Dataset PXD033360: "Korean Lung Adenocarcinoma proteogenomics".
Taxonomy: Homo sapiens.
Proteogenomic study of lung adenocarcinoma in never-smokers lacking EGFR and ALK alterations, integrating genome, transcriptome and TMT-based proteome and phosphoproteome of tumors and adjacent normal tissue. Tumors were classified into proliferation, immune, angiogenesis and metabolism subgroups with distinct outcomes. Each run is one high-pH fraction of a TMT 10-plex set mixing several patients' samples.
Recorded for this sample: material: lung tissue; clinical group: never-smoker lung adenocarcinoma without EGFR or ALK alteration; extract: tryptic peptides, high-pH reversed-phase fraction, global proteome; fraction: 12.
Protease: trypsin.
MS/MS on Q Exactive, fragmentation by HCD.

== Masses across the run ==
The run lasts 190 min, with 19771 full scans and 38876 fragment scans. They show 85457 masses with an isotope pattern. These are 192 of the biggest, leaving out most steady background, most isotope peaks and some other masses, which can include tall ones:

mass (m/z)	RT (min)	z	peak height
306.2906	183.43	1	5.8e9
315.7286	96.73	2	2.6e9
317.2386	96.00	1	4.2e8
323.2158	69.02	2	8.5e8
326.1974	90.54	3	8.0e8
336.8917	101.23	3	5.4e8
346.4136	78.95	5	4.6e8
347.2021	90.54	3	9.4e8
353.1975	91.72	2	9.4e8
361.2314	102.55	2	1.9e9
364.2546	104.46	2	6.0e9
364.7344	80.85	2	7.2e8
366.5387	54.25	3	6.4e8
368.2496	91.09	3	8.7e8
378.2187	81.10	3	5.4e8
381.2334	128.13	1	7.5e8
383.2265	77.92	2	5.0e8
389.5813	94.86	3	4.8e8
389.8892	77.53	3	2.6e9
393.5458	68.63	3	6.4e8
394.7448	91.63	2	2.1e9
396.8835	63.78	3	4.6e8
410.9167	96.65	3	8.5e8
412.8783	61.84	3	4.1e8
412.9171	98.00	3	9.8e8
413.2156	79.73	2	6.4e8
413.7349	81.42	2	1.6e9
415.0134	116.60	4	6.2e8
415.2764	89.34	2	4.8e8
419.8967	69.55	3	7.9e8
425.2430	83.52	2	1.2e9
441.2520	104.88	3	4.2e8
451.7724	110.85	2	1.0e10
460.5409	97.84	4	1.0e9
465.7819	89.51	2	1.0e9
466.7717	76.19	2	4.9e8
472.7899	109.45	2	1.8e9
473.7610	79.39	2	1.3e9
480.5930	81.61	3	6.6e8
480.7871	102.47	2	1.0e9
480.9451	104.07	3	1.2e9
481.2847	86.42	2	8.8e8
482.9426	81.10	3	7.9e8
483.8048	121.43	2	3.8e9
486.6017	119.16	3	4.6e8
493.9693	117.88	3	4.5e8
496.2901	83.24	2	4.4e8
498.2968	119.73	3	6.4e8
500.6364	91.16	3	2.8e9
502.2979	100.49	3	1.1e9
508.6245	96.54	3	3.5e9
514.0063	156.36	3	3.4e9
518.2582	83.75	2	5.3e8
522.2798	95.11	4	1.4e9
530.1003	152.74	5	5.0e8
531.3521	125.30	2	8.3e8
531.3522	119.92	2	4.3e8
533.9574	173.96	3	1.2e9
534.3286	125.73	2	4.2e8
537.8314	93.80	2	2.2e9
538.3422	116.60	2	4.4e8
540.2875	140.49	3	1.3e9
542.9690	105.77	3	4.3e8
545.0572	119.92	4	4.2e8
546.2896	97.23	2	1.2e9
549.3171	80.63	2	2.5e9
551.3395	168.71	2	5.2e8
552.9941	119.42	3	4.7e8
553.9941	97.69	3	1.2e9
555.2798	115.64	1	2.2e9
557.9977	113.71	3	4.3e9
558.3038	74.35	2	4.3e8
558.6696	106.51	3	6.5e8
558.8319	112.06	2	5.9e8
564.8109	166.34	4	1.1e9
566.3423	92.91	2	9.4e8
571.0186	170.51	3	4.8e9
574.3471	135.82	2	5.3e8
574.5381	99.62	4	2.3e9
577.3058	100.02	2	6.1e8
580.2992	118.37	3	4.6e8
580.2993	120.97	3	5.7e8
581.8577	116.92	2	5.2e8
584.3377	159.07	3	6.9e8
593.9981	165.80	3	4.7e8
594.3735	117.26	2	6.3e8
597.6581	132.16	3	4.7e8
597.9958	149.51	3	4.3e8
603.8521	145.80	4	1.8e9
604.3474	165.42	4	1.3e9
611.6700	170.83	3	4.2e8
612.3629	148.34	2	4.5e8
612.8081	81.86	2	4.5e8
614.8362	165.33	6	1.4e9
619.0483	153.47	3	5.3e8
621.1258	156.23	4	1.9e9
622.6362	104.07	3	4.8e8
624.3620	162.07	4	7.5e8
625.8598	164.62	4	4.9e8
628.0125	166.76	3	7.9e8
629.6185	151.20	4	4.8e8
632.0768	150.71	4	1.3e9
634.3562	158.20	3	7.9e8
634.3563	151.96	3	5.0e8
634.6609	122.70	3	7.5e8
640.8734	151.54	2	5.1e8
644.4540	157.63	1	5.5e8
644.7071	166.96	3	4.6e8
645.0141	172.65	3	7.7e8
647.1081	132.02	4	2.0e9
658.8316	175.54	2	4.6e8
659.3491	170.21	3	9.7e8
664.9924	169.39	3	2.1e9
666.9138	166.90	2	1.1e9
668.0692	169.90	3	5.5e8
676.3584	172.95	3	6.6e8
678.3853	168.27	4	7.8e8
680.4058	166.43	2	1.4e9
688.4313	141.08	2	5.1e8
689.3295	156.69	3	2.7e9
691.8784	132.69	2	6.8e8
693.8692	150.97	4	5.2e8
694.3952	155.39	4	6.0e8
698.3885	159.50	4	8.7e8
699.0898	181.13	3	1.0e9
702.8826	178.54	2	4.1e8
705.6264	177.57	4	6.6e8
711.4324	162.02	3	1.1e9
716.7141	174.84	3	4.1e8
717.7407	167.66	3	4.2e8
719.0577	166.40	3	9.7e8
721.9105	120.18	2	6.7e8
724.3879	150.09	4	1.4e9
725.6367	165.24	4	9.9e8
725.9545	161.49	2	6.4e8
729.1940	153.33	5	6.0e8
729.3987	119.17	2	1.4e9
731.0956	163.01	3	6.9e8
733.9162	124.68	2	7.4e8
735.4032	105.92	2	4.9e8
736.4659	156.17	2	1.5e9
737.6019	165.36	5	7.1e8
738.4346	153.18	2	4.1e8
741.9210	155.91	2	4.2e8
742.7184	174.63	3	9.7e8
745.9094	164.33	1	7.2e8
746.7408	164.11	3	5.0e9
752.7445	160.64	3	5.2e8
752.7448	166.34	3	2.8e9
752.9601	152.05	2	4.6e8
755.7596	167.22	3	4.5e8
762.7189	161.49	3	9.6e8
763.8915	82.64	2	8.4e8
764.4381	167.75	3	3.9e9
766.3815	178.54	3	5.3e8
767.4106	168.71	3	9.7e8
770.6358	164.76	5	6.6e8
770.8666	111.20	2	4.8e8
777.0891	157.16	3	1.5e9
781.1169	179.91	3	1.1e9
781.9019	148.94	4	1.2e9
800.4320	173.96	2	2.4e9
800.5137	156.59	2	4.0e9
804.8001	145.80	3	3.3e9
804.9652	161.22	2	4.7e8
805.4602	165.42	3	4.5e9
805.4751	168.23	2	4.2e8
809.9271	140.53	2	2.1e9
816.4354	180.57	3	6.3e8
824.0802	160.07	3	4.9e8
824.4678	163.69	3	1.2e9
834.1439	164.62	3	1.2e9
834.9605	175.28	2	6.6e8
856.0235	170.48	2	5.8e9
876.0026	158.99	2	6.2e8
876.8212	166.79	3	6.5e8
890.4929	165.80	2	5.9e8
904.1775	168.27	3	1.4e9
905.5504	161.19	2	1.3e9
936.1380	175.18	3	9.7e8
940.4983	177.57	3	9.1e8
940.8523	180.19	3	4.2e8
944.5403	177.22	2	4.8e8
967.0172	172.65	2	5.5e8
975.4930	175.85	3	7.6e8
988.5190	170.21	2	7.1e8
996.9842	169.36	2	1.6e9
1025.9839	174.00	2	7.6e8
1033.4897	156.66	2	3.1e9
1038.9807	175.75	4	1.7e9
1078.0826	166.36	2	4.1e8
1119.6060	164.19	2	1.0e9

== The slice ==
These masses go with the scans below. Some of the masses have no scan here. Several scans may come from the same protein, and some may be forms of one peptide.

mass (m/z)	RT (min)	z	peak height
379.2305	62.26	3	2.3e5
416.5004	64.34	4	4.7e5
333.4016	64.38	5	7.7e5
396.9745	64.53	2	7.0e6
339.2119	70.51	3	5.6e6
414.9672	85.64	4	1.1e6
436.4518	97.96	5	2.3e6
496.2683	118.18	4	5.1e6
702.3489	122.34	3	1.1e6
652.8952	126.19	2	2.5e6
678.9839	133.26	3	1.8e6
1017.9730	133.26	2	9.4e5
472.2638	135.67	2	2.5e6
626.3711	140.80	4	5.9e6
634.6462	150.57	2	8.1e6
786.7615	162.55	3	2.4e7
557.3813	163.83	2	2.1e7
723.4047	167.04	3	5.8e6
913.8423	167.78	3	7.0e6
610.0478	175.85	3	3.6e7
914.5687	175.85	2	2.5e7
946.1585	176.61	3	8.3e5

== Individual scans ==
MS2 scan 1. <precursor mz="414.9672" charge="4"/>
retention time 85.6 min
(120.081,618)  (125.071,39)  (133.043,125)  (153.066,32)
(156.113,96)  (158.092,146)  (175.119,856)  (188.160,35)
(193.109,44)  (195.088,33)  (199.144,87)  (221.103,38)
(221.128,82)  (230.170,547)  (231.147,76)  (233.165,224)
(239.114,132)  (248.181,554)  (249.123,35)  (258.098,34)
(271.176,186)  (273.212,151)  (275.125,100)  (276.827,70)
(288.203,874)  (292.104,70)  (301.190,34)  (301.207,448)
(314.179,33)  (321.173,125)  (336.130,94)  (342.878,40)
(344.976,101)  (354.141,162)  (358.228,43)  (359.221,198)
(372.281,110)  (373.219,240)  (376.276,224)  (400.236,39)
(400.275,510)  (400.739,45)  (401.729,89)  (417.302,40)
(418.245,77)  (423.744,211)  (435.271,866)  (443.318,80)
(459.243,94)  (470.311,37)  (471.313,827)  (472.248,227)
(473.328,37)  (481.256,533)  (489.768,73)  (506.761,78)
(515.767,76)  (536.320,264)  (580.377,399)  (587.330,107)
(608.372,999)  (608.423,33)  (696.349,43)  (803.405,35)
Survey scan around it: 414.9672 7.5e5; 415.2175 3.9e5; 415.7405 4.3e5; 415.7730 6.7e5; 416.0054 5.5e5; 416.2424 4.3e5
Identified fragments: {"b4": 608.372, "y2": 288.203, "y3": 435.271, "y1": 175.119, "b3": 471.313, "F immonium": 120.081, "cleaved tag": 230.170, "b7 2+": 481.256, "b2": 400.275, "b1": 301.207, "a4": 580.377, "y4": 536.320, "b5 2+": 373.219, "b7-H2O 2+": 472.248, "b6 2+": 423.744, "y2-NH3": 271.176, "internal-HTD": 354.141, "a1": 273.212, "y1-NH3": 158.092, "internal-HT": 239.114, "C(cam) immonium": 133.043, "b7 3+": 321.173, "a2": 372.281, "internal-HH": 275.125, "internal-HTD-H2O": 336.130, "internal-TF-CO": 221.128, "a3": 443.318, "y3-NH3": 418.245, "y5": 696.349, "internal-HT-H2O": 221.103, "internal-TF": 249.123}
Best hit: (tmt)-AVAHHTDC(cam)TFIR (near certain, 99%)
Protein: 26S proteasome regulatory subunit 8 (PSMC5, P62195)

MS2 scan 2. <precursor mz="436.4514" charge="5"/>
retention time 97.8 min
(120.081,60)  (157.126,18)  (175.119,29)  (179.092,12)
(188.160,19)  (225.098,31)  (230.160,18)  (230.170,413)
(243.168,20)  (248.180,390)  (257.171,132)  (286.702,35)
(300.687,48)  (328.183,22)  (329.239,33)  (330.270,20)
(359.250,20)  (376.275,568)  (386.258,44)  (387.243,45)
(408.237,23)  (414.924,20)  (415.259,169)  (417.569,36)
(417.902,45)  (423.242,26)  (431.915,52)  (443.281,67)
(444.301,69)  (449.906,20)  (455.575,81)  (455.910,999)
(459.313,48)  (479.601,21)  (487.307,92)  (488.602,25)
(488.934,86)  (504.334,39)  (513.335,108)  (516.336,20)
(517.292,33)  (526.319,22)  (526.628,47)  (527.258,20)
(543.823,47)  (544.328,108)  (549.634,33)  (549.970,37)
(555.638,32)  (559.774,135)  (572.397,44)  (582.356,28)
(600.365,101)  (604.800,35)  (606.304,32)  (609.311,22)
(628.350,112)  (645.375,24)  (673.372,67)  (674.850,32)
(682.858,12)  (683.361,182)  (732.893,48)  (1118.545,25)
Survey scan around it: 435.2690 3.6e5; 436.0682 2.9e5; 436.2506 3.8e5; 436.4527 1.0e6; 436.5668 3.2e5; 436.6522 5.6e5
Identified fragments: none
Best hit: none found

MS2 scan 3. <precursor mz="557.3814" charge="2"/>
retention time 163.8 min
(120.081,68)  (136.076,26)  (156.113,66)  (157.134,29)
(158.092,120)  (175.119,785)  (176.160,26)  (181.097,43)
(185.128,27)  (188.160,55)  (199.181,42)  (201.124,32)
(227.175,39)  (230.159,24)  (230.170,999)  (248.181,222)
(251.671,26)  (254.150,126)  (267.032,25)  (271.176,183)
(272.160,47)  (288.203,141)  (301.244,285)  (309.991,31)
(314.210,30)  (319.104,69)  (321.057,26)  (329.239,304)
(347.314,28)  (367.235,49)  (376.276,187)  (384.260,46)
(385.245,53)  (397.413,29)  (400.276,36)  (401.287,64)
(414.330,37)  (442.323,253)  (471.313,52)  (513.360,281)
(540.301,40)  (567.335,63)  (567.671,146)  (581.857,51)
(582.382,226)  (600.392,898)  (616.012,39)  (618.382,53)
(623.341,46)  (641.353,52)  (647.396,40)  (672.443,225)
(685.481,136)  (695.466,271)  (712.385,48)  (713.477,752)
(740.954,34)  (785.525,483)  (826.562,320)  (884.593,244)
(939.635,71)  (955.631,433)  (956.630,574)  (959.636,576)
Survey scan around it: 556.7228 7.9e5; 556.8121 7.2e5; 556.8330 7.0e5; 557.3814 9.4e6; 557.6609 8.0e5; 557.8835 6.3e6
Identified fragments: {"cleaved tag": 230.170, "b4": 600.392, "y1": 175.119, "b5": 713.477, "y7": 785.525, "b6": 826.562, "b1": 329.239, "a1": 301.244, "b3": 513.360, "b5-H2O": 695.466, "b2": 442.323, "b4-H2O": 582.382, "y6": 672.443, "y2-NH3": 271.176, "y2": 288.203, "a5": 685.481, "internal-LAS-H2O": 254.150, "y1-NH3": 158.092, "y3": 401.287, "internal-LASL": 385.245, "internal-LAS": 272.160, "y3-NH3": 384.260, "internal-LI-CO": 199.181, "internal-LI": 227.175, "a2": 414.330, "internal-SL": 201.124, "internal-SLI": 314.210, "internal-LA-CO": 157.134, "internal-LA": 185.128}
Best hit: (tmt)-VLASLIIR (near certain, 99%)
Protein: DNA repair protein RAD50 (RAD50, Q92878)

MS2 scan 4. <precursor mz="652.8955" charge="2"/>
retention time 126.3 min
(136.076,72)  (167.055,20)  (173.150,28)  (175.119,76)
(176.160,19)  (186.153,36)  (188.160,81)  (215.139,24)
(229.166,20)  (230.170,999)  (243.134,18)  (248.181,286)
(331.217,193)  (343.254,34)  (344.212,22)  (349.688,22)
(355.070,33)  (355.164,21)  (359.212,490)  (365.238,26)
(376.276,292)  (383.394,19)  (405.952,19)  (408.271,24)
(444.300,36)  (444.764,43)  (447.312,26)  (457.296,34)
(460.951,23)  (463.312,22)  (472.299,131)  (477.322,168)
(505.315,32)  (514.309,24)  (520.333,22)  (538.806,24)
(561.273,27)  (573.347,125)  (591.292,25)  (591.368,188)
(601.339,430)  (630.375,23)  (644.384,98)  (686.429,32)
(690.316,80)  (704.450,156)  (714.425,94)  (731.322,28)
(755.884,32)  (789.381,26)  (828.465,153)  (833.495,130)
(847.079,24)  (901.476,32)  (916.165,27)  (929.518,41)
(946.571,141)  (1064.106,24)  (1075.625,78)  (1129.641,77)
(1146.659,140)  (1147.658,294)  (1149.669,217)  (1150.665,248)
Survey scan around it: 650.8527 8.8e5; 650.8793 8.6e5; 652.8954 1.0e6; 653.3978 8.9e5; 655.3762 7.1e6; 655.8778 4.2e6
Identified fragments: {"cleaved tag": 230.170, "b1": 359.212, "b3": 601.339, "y1": 376.276, "a1": 331.217, "y3": 591.368, "y2": 477.322, "y4": 704.450, "b5": 828.465, "y6": 946.571, "b2": 472.299, "y5": 833.495, "a3": 573.347, "prec-NH3 2+": 644.384, "b4": 714.425, "b6": 929.518, "a2": 444.300, "y4-H2O": 686.429, "internal-LE-CO": 215.139, "y4-NH3 2+": 344.212, "internal-LE": 243.134}
Best hit: (tmt)-ELELNTK(tmt) (near certain, 99%)
Protein: Kinesin-like protein KIF13A (KIF13A, Q9H1H9)

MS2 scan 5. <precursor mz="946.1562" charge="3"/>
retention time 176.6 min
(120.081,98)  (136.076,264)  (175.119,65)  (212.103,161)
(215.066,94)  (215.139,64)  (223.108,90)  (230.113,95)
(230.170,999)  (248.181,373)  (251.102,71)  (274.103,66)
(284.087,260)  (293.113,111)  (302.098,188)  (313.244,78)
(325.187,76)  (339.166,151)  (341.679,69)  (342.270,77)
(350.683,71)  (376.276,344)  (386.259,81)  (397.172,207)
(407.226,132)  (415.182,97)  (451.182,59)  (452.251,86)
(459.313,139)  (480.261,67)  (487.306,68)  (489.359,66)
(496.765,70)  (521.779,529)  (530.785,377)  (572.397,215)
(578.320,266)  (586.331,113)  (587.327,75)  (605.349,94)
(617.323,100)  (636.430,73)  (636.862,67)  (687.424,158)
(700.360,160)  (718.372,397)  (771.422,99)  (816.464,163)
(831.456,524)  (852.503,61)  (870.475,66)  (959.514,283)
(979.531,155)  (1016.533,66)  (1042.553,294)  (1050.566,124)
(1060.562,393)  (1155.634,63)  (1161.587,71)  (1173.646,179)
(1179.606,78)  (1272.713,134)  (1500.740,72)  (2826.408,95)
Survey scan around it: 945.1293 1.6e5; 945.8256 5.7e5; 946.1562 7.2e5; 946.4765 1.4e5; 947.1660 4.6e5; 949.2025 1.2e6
Identified fragments: {"cleaved tag": 230.170, "b5": 831.456, "b4": 718.372, "b7": 1060.562, "y1": 376.276, "b7-H2O": 1042.553, "b6": 959.514, "Y immonium": 136.076, "y3-CH4SO": 572.397, "b8": 1173.646, "y5-CH4SO": 816.464, "b4-H2O": 700.360, "y4-CH4SO": 687.424, "y6-CH4SO": 979.531, "y2-CH4SO": 459.313, "b9": 1272.713, "y7-CH4SO": 1050.566, "b3": 617.323, "y8-CH4SO": 1179.606, "y11-CH4SO": 1500.740, "b8-H2O": 1155.634, "internal-ASYE": 451.182}
Best hit: (tmt)-WNSTLQTLVASYEAYEDLM(ox)K(tmt) (very likely, 90%)
Protein: Tyrosine-protein phosphatase non-receptor type 23 (PTPN23, Q9H3S7)

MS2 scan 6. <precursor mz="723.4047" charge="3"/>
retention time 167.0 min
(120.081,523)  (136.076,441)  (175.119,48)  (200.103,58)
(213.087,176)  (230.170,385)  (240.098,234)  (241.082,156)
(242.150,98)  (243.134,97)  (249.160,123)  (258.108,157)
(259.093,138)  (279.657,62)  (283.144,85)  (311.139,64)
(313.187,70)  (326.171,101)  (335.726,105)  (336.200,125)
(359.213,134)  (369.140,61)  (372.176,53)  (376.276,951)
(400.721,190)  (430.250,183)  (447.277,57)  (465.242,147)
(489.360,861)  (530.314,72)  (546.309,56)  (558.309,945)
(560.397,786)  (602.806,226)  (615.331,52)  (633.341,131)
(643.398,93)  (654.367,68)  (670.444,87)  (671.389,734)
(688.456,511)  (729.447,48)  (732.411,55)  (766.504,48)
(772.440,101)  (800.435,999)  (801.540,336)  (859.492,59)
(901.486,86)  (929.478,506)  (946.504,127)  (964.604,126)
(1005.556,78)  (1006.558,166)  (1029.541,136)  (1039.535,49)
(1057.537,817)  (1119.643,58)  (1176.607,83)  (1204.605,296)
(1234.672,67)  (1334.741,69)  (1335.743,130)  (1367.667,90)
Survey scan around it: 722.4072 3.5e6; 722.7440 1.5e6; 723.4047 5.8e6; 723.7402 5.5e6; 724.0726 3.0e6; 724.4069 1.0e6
Identified fragments: {"b5": 800.435, "y1": 376.276, "b3": 558.309, "y2": 489.360, "b7": 1057.537, "y3": 560.397, "b4": 671.389, "F immonium": 120.081, "y4": 688.456, "b6": 929.478, "Y immonium": 136.076, "cleaved tag": 230.170, "y5": 801.540, "b8": 1204.605, "internal-EQ-H2O": 240.098, "b2": 430.250, "internal-EQ": 258.108, "internal-EE-H2O": 241.082, "internal-EE": 259.093, "a7": 1029.541, "b1": 359.213, "y6": 964.604, "a5": 772.440, "internal-QL": 242.150, "internal-LE": 243.134, "a4": 643.398, "b9": 1367.667, "y4-H2O": 670.444, "a6": 901.486, "internal-FY-CO": 283.144, "a8": 1176.607, "a3": 530.314, "internal-AQL": 313.187, "b4-NH3": 654.367, "internal-FY": 311.139, "internal-AQ": 200.103, "internal-LEE": 372.176, "b7-H2O": 1039.535}
Best hit: (tmt)-EAQLEEQFYLQALK(tmt) (near certain, 99%)
Protein: Serine--tRNA ligase, mitochondrial (SARS2, Q9NP81)

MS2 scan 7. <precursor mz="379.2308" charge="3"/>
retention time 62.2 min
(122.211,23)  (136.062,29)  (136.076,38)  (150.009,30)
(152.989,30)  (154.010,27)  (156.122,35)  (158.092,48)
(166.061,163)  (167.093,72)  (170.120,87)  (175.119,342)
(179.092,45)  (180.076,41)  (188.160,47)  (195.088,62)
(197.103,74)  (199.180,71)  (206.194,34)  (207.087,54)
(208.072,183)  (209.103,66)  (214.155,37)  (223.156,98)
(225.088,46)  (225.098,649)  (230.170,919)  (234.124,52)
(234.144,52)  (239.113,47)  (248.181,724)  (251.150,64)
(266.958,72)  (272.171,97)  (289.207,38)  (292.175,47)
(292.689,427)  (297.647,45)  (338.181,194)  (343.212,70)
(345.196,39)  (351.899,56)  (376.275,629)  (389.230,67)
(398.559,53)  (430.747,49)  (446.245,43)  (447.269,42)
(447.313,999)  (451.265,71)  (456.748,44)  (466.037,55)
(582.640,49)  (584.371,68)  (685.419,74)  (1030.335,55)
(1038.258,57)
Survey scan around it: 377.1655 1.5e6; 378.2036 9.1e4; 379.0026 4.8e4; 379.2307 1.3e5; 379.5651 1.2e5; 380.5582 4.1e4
Identified fragments: {"y2": 447.313, "cleaved tag": 230.170, "b2": 225.098, "y1": 376.275, "y3 2+": 292.689, "b3": 338.181, "internal-HI-CO": 223.156, "a2": 197.103, "y4": 685.419, "b4": 451.265, "y4 2+": 343.212, "y3": 584.371, "internal-HA": 209.103, "internal-HI": 251.150, "b2-H2O": 207.087, "internal-TH": 239.113}
Best hit: SHILTHAK(tmt) (near certain, 99%)
Protein: Transcriptional repressor protein YY1 (YY1, P25490)

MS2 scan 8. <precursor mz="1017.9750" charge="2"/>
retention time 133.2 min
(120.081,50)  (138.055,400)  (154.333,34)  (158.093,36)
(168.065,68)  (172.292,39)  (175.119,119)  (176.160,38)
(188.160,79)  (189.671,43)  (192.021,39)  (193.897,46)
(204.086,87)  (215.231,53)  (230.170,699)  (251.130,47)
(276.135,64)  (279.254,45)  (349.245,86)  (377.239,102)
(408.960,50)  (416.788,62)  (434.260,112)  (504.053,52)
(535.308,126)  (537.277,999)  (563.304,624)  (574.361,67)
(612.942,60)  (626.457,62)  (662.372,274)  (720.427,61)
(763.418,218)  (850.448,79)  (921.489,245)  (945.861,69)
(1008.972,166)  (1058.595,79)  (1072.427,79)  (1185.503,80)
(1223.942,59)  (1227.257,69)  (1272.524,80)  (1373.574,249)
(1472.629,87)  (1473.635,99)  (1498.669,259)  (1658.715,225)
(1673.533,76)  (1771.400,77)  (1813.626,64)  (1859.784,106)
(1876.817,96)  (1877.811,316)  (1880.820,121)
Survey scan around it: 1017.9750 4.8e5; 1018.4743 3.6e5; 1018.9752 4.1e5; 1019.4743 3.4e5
Identified fragments: {"y4": 537.277, "cleaved tag": 230.170, "b3": 563.304, "b4": 662.372, "b12": 1498.669, "y12": 1373.574, "b7": 921.489, "y15": 1658.715, "b5": 763.418, "prec-H2O 2+": 1008.972, "a3": 535.308, "y1": 175.119, "b2": 434.260, "b1": 377.239, "a1": 349.245, "y11": 1272.524, "y10": 1185.503, "b6": 850.448, "internal-FQ": 276.135, "F immonium": 120.081, "y1-NH3": 158.093}
Best hit: (tmt)-FGEVTSASNC(cam)TDFQSR (near certain, 99%)
Protein: Serine--tRNA ligase, mitochondrial (SARS2, Q9NP81)

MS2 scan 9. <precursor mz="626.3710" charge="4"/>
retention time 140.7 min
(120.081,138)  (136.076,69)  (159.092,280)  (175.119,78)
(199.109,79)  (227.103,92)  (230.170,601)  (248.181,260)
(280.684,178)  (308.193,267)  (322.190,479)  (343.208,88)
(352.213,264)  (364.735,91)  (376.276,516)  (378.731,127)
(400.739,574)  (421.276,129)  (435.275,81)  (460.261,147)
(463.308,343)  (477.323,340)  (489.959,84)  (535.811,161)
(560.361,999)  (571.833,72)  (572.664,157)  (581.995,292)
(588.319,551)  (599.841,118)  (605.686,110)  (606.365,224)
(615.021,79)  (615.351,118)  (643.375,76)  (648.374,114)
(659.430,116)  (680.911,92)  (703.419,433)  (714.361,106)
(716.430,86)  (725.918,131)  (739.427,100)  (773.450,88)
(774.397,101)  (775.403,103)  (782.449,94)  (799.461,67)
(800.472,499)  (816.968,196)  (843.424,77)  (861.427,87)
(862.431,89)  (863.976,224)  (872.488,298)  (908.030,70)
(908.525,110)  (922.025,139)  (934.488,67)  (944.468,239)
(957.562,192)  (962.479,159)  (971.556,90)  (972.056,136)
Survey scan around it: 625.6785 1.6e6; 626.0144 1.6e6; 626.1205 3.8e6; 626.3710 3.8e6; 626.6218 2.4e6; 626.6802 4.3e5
Identified fragments: {"y3": 560.361, "cleaved tag": 230.170, "y1": 376.276, "b3 2+": 322.190, "y2": 463.308, "b13 2+": 872.488, "b13 3+": 581.995, "b13-NH3 2+": 863.976, "y13 2+": 816.968, "y3 2+": 280.684, "b7 2+": 535.811, "b14 2+": 922.025, "F immonium": 120.081, "b15 2+ isotope": 972.056, "b11-NH3 2+": 725.918, "b4 2+": 378.731, "b9 2+": 599.841, "b14 3+ isotope": 615.351, "y4": 659.430, "b4-NH3": 739.427, "y10 2+": 680.911, "b15 2+": 971.556, "y12 2+": 773.450, "y11 2+": 716.430, "b11 3+": 489.959, "b5 2+": 435.275, "b14 3+": 615.021, "b3": 643.375, "b12-NH3 2+": 799.461}
Best hit: (tmt)-RQEILSNAGLRFEVVPSK(tmt) with an M+1 precursor (near certain, 99%)
Protein: Probable bifunctional dTTP/UTP pyrophosphatase/methyltransferase protein (ASMTL, O95671)

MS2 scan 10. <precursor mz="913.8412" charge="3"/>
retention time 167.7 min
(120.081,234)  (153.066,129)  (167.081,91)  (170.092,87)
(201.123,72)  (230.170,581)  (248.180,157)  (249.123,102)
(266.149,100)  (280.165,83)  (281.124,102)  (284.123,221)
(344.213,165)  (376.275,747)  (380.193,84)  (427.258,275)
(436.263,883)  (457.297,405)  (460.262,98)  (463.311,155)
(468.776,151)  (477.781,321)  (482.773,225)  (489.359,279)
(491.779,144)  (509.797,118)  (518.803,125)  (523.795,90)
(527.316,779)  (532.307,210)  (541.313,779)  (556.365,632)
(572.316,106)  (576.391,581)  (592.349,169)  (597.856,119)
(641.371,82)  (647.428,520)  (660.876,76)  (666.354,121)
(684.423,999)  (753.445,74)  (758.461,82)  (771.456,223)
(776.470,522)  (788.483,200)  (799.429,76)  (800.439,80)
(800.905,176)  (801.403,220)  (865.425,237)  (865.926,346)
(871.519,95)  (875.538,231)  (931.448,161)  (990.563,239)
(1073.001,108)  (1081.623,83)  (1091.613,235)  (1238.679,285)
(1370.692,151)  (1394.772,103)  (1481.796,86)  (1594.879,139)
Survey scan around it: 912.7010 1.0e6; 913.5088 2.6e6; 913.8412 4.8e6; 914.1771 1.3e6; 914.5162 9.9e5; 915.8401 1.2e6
Identified fragments: {"b4": 684.423, "y1": 376.275, "b3": 556.365, "cleaved tag": 230.170, "y3": 576.391, "y5": 776.470, "y4": 647.428, "b2": 457.297, "y9": 1238.679, "y2": 489.359, "y7": 990.563, "y8": 1091.613, "F immonium": 120.081, "y6": 875.538, "b5": 771.456, "b1": 344.213, "y13": 1594.879, "y11": 1394.772, "internal-FT": 249.123, "y12": 1481.796, "b8-CH4SO": 1081.623, "y5-H2O": 758.461, "b5-H2O": 753.445, "internal-LS": 201.123}
Best hit: (tmt)-NLVQSM(ox)QVLSGVFTDVEASLK(tmt) (near certain, 99%)
Protein: Tyrosine-protein phosphatase non-receptor type 23 (PTPN23, Q9H3S7)

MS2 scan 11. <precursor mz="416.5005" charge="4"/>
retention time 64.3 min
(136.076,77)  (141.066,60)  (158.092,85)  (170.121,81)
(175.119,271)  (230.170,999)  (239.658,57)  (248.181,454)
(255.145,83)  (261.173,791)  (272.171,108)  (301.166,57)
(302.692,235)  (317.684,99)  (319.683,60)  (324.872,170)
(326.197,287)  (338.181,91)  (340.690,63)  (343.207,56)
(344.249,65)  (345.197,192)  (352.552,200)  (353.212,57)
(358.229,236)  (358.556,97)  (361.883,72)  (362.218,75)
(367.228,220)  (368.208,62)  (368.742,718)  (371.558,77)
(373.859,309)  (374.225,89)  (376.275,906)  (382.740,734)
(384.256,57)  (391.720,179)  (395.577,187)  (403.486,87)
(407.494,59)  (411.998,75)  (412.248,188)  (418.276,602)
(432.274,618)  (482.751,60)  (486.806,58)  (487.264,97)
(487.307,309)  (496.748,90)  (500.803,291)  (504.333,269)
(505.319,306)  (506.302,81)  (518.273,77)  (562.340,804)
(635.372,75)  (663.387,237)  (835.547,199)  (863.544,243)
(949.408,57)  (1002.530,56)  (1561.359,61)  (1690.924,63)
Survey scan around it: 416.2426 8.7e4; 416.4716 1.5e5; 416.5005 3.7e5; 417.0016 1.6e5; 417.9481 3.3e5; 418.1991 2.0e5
Identified fragments: {"cleaved tag": 230.170, "y1": 376.275, "y3": 562.340, "b4 2+": 382.740, "b5 2+": 432.274, "y2-H2O": 487.307, "y2": 505.319, "b6 2+": 500.803, "b3 2+": 326.197, "b5": 863.544, "y4": 663.387, "a5": 835.547, "prec-NH3 4+": 412.248, "y5-H2O 2+": 391.720, "b3-NH3 2+": 317.684, "internal-VHT": 338.181, "b4-NH3 2+": 374.225, "b2-NH3": 506.302, "prec-H2O 4+": 411.998}
Best hit: (tmt)-RHQLVHTGEK(tmt) (very likely, 95%)
Protein: Transcriptional repressor protein YY1 (YY1, P25490) (or a close relative)

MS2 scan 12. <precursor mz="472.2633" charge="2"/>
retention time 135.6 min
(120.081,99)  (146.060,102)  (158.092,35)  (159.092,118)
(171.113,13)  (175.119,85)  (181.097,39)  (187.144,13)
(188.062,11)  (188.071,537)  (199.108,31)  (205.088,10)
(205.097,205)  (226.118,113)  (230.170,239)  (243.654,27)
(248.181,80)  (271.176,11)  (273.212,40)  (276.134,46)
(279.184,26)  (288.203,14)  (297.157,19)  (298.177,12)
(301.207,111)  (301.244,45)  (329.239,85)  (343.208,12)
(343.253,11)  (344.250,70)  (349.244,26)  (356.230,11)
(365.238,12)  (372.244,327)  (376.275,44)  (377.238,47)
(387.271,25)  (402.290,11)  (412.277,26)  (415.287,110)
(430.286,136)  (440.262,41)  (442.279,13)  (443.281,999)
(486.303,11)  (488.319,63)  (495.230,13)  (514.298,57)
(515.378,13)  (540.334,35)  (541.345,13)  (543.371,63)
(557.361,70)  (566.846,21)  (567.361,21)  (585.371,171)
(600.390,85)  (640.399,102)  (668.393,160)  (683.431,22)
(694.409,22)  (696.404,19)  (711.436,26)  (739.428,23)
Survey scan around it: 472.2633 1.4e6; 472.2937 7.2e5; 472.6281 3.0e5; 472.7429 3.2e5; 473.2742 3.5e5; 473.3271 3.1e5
Identified fragments: {"b3": 443.281, "b2": 372.244, "cleaved tag": 230.170, "y1": 205.097, "b5": 668.393, "W immonium": 159.092, "internal-PQ": 226.118, "b1": 301.207, "a3": 415.287, "a5": 640.399, "a2": 344.250, "y2": 276.134, "a1": 273.212, "b4": 540.334, "a6": 711.436, "b6": 739.428, "internal-APQ": 297.157}
Best hit: (tmt)-AAAPQAW (near certain, 98%)
Protein: Drebrin (DBN1, Q16643)

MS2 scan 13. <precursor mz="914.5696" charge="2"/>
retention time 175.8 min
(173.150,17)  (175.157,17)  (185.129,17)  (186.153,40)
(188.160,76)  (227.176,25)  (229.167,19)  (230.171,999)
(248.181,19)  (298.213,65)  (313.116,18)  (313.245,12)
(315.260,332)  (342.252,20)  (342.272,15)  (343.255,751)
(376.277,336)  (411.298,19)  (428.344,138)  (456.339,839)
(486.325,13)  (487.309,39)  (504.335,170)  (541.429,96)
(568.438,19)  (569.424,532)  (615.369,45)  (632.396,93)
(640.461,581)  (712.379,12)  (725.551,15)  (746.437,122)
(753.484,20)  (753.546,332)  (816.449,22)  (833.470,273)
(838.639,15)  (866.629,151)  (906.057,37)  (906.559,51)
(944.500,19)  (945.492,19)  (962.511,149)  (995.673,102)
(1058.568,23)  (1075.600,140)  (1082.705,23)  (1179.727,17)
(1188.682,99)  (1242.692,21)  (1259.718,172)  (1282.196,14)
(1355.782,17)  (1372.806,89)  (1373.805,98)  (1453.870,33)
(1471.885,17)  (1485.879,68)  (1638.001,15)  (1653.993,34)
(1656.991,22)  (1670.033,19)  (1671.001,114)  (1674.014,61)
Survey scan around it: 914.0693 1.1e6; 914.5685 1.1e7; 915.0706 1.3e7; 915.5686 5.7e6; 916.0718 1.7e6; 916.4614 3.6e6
Identified fragments: {"cleaved tag": 230.171, "b2": 456.339, "b1": 343.255, "b4": 640.461, "b3": 569.424, "y1": 376.277, "a1": 315.260, "b5": 753.546, "y5": 833.470, "y9": 1259.718, "y2": 504.335, "b6": 866.629, "y6": 962.511, "y7": 1075.600, "a2": 428.344, "y4": 746.437, "b7": 995.673, "y8": 1188.682, "y10 isotope": 1373.805, "a3": 541.429, "y3": 632.396, "y10": 1372.806, "y11": 1485.879, "internal-LIA": 298.213, "prec-NH3 2+ isotope": 906.559, "y3-NH3": 615.369, "y2-NH3": 487.309, "prec-NH3 2+": 906.057, "internal-LI": 227.176, "y7-NH3": 1058.568, "b8": 1082.705, "y5-NH3": 816.449, "y9-NH3": 1242.692, "y6-H2O": 944.500, "internal-LIAL": 411.298, "y6-NH3": 945.492, "b9-NH3": 1179.727, "internal-IA": 185.129, "y10-NH3": 1355.782, "a5": 725.551, "a6": 838.639, "y2-H2O": 486.325}
Best hit: (tmt)-LLIALLESNQQK(tmt) (near certain, 99%)
Protein: Serine--tRNA ligase, mitochondrial (SARS2, Q9NP81)

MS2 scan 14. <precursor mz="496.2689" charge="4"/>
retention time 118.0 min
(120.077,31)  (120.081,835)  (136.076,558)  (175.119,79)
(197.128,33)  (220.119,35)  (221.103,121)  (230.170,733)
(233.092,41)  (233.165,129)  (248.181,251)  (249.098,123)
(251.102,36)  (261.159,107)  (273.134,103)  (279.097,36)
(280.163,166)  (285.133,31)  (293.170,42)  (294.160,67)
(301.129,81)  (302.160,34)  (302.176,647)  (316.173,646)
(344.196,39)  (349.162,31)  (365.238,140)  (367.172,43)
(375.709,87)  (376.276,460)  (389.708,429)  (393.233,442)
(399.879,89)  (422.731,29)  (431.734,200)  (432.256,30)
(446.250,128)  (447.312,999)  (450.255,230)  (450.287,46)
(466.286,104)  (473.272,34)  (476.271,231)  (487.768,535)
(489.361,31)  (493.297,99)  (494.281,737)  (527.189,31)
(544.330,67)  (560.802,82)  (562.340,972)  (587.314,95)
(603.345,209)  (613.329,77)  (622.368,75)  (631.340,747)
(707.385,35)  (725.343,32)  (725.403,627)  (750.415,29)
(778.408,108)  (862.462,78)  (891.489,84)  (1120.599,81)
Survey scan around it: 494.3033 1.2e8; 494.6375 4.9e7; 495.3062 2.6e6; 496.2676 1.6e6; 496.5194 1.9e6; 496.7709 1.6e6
Identified fragments: {"y2": 447.312, "y3": 562.340, "F immonium": 120.081, "b3": 631.340, "b2": 494.281, "cleaved tag": 230.170, "b3 2+": 316.173, "y4": 725.403, "Y immonium": 136.076, "b6-H2O 2+": 487.768, "y1": 376.276, "b1": 393.233, "b4 2+": 389.708, "b2-H2O": 476.271, "a3": 603.345, "y5 2+": 431.734, "a1": 365.238, "internal-FL-CO": 233.165, "b5 2+": 446.250, "b4": 778.408, "internal-FL": 261.159, "a2": 466.286, "internal-HY-CO": 273.134, "b5": 891.489, "b7 2+": 560.802, "b7": 1120.599, "internal-HY": 301.129, "y5": 862.462, "b3-H2O": 613.329, "y3-H2O": 544.330, "internal-TQH": 367.172, "internal-YD-CO": 251.102, "internal-YD": 279.097, "y4-H2O": 707.385, "internal-TQH-H2O": 349.162, "internal-HF": 285.133, "a4": 750.415, "y5-H2O 2+": 422.731}
Best hit: (tmt)-YTHFLTQHYDAK(tmt) (near certain, 99%)
Protein: Angiogenin (ANG, P03950)

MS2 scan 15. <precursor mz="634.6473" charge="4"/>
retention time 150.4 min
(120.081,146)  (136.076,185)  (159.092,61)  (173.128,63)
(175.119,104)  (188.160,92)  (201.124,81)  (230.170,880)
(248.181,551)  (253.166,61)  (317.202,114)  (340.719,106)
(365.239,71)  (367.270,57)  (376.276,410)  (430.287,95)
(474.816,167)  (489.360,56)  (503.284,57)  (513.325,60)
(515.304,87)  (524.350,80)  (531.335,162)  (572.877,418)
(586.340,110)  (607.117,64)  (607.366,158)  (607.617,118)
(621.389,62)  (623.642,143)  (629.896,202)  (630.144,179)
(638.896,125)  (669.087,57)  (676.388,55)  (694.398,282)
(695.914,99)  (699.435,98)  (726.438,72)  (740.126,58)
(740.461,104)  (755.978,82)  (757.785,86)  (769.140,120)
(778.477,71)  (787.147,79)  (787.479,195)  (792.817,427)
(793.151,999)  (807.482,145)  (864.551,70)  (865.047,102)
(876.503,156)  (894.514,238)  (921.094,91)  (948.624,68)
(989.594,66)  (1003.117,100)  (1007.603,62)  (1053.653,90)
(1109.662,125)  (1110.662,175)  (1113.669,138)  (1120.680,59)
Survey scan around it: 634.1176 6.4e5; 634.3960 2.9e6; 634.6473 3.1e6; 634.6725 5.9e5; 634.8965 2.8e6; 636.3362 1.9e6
Identified fragments: {"cleaved tag": 230.170, "y6 2+": 572.877, "y1": 376.276, "b4": 694.398, "b6": 894.514, "y7 2+": 629.896, "Y immonium": 136.076, "prec-NH3 4+": 630.144, "y4 2+": 474.816, "b3": 531.335, "b6-H2O": 876.503, "b5": 807.482, "b9 2+": 638.896, "b1": 317.202, "y15 3+ isotope": 740.461, "y11 2+ isotope": 865.047, "b10 2+": 695.914, "y8-NH3 2+": 699.435, "b2": 430.287, "y12 2+": 921.094, "y9-NH3 2+": 755.978, "y5 2+": 524.350, "y11 2+": 864.551, "y4": 948.624, "b7-H2O": 989.594, "y7-NH3 2+": 621.389, "b7": 1007.603, "b3-H2O": 513.325, "b8": 1120.680, "y15 3+": 740.126, "y2 2+": 367.270, "b4-H2O": 676.388}
Best hit: (tmt)-SLTYLSILRNPVTNK(tmt)K(tmt) with an M+1 precursor (near certain, 99%)
Protein: U2 small nuclear ribonucleoprotein A' (SNRPA1, P09661)

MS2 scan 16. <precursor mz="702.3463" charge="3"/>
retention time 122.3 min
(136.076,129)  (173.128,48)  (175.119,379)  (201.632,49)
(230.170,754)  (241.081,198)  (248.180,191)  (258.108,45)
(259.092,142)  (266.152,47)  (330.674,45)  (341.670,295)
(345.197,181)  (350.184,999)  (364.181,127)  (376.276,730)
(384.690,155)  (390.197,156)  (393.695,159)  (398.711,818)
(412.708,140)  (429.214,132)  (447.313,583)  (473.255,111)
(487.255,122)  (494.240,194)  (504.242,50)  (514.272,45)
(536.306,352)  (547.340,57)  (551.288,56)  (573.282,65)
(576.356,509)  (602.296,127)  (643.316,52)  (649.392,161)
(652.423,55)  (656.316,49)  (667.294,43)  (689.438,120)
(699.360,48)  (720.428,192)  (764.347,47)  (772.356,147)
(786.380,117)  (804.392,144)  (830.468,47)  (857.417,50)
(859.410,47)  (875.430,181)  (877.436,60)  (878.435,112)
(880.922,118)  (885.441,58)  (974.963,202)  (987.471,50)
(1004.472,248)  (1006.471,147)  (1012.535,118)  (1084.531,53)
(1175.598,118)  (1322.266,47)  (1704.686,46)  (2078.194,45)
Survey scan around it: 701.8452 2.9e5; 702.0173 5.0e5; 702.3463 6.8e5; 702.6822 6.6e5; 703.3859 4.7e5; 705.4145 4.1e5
Identified fragments: {"cleaved tag": 230.170, "y1": 175.119, "b7": 1004.472, "b1": 345.197, "b6": 875.430, "y6-NH3": 772.356, "b5": 804.392, "b3": 602.296, "y8 2+": 487.255, "y15 2+": 880.922, "b5-H2O": 786.380, "b2": 473.255, "y7-NH3": 885.441, "y9 2+": 551.288, "y9-NH3": 1084.531, "y5-NH3": 643.316, "b6-H2O": 857.417, "y3 2+": 201.632, "y4 2+": 266.152, "y5 2+": 330.674, "y4-NH3": 514.272}
Best hit: (tmt)-DQETTAEQALEEEARR (near certain, 99%)
Protein: Rab11 family-interacting protein 4 (RAB11FIP4, Q86YS3)

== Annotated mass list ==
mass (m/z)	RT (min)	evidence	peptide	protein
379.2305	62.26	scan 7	SHILTHAK(tmt)	YY1
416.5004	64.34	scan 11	(tmt)-RHQLVHTGEK(tmt)	YY1 (or a close relative)
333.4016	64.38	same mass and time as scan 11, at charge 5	(tmt)-RHQLVHTGEK(tmt)	YY1 (or a close relative)
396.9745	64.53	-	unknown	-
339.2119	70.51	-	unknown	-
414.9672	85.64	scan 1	(tmt)-AVAHHTDC(cam)TFIR	PSMC5
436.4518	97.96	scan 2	unknown	-
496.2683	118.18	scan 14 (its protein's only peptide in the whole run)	(tmt)-YTHFLTQHYDAK(tmt)	ANG (rests on one peptide)
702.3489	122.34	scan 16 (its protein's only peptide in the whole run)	(tmt)-DQETTAEQALEEEARR	RAB11FIP4 (rests on one peptide)
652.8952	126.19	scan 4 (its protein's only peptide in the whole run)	(tmt)-ELELNTK(tmt)	KIF13A (rests on one peptide)
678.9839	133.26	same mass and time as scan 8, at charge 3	(tmt)-FGEVTSASNC(cam)TDFQSR	SARS2
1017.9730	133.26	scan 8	(tmt)-FGEVTSASNC(cam)TDFQSR	SARS2
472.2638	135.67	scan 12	(tmt)-AAAPQAW	DBN1
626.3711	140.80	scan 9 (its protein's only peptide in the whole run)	(tmt)-RQEILSNAGLRFEVVPSK(tmt) with an M+1 precursor	ASMTL (rests on one peptide)
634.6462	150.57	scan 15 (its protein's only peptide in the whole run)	(tmt)-SLTYLSILRNPVTNK(tmt)K(tmt) with an M+1 precursor	SNRPA1 (rests on one peptide)
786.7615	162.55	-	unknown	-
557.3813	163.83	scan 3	(tmt)-VLASLIIR	RAD50
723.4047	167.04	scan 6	(tmt)-EAQLEEQFYLQALK(tmt)	SARS2
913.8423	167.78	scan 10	(tmt)-NLVQSM(ox)QVLSGVFTDVEASLK(tmt)	PTPN23
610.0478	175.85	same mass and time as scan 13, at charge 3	(tmt)-LLIALLESNQQK(tmt)	SARS2
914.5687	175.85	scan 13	(tmt)-LLIALLESNQQK(tmt)	SARS2
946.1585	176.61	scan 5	(tmt)-WNSTLQTLVASYEAYEDLM(ox)K(tmt)	PTPN23

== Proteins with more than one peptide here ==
- Scans 5 and 10: 2 peptides of Tyrosine-protein phosphatase non-receptor type 23 (PTPN23, Q9H3S7). These scans cover residues 437-457 and 651-670 of its 1636 residues.
- Scans 6, 8 and 13: 3 peptides of Serine--tRNA ligase, mitochondrial (SARS2, Q9NP81). These scans cover residues 156-169, 416-431 and 460-471 of its 518 residues.
- Scans 7 and 11: 2 peptides of Transcriptional repressor protein YY1 (YY1, P25490). These scans cover residues 342-351 and 402-409 of its 414 residues. 1 of the peptides could also come from a close relative.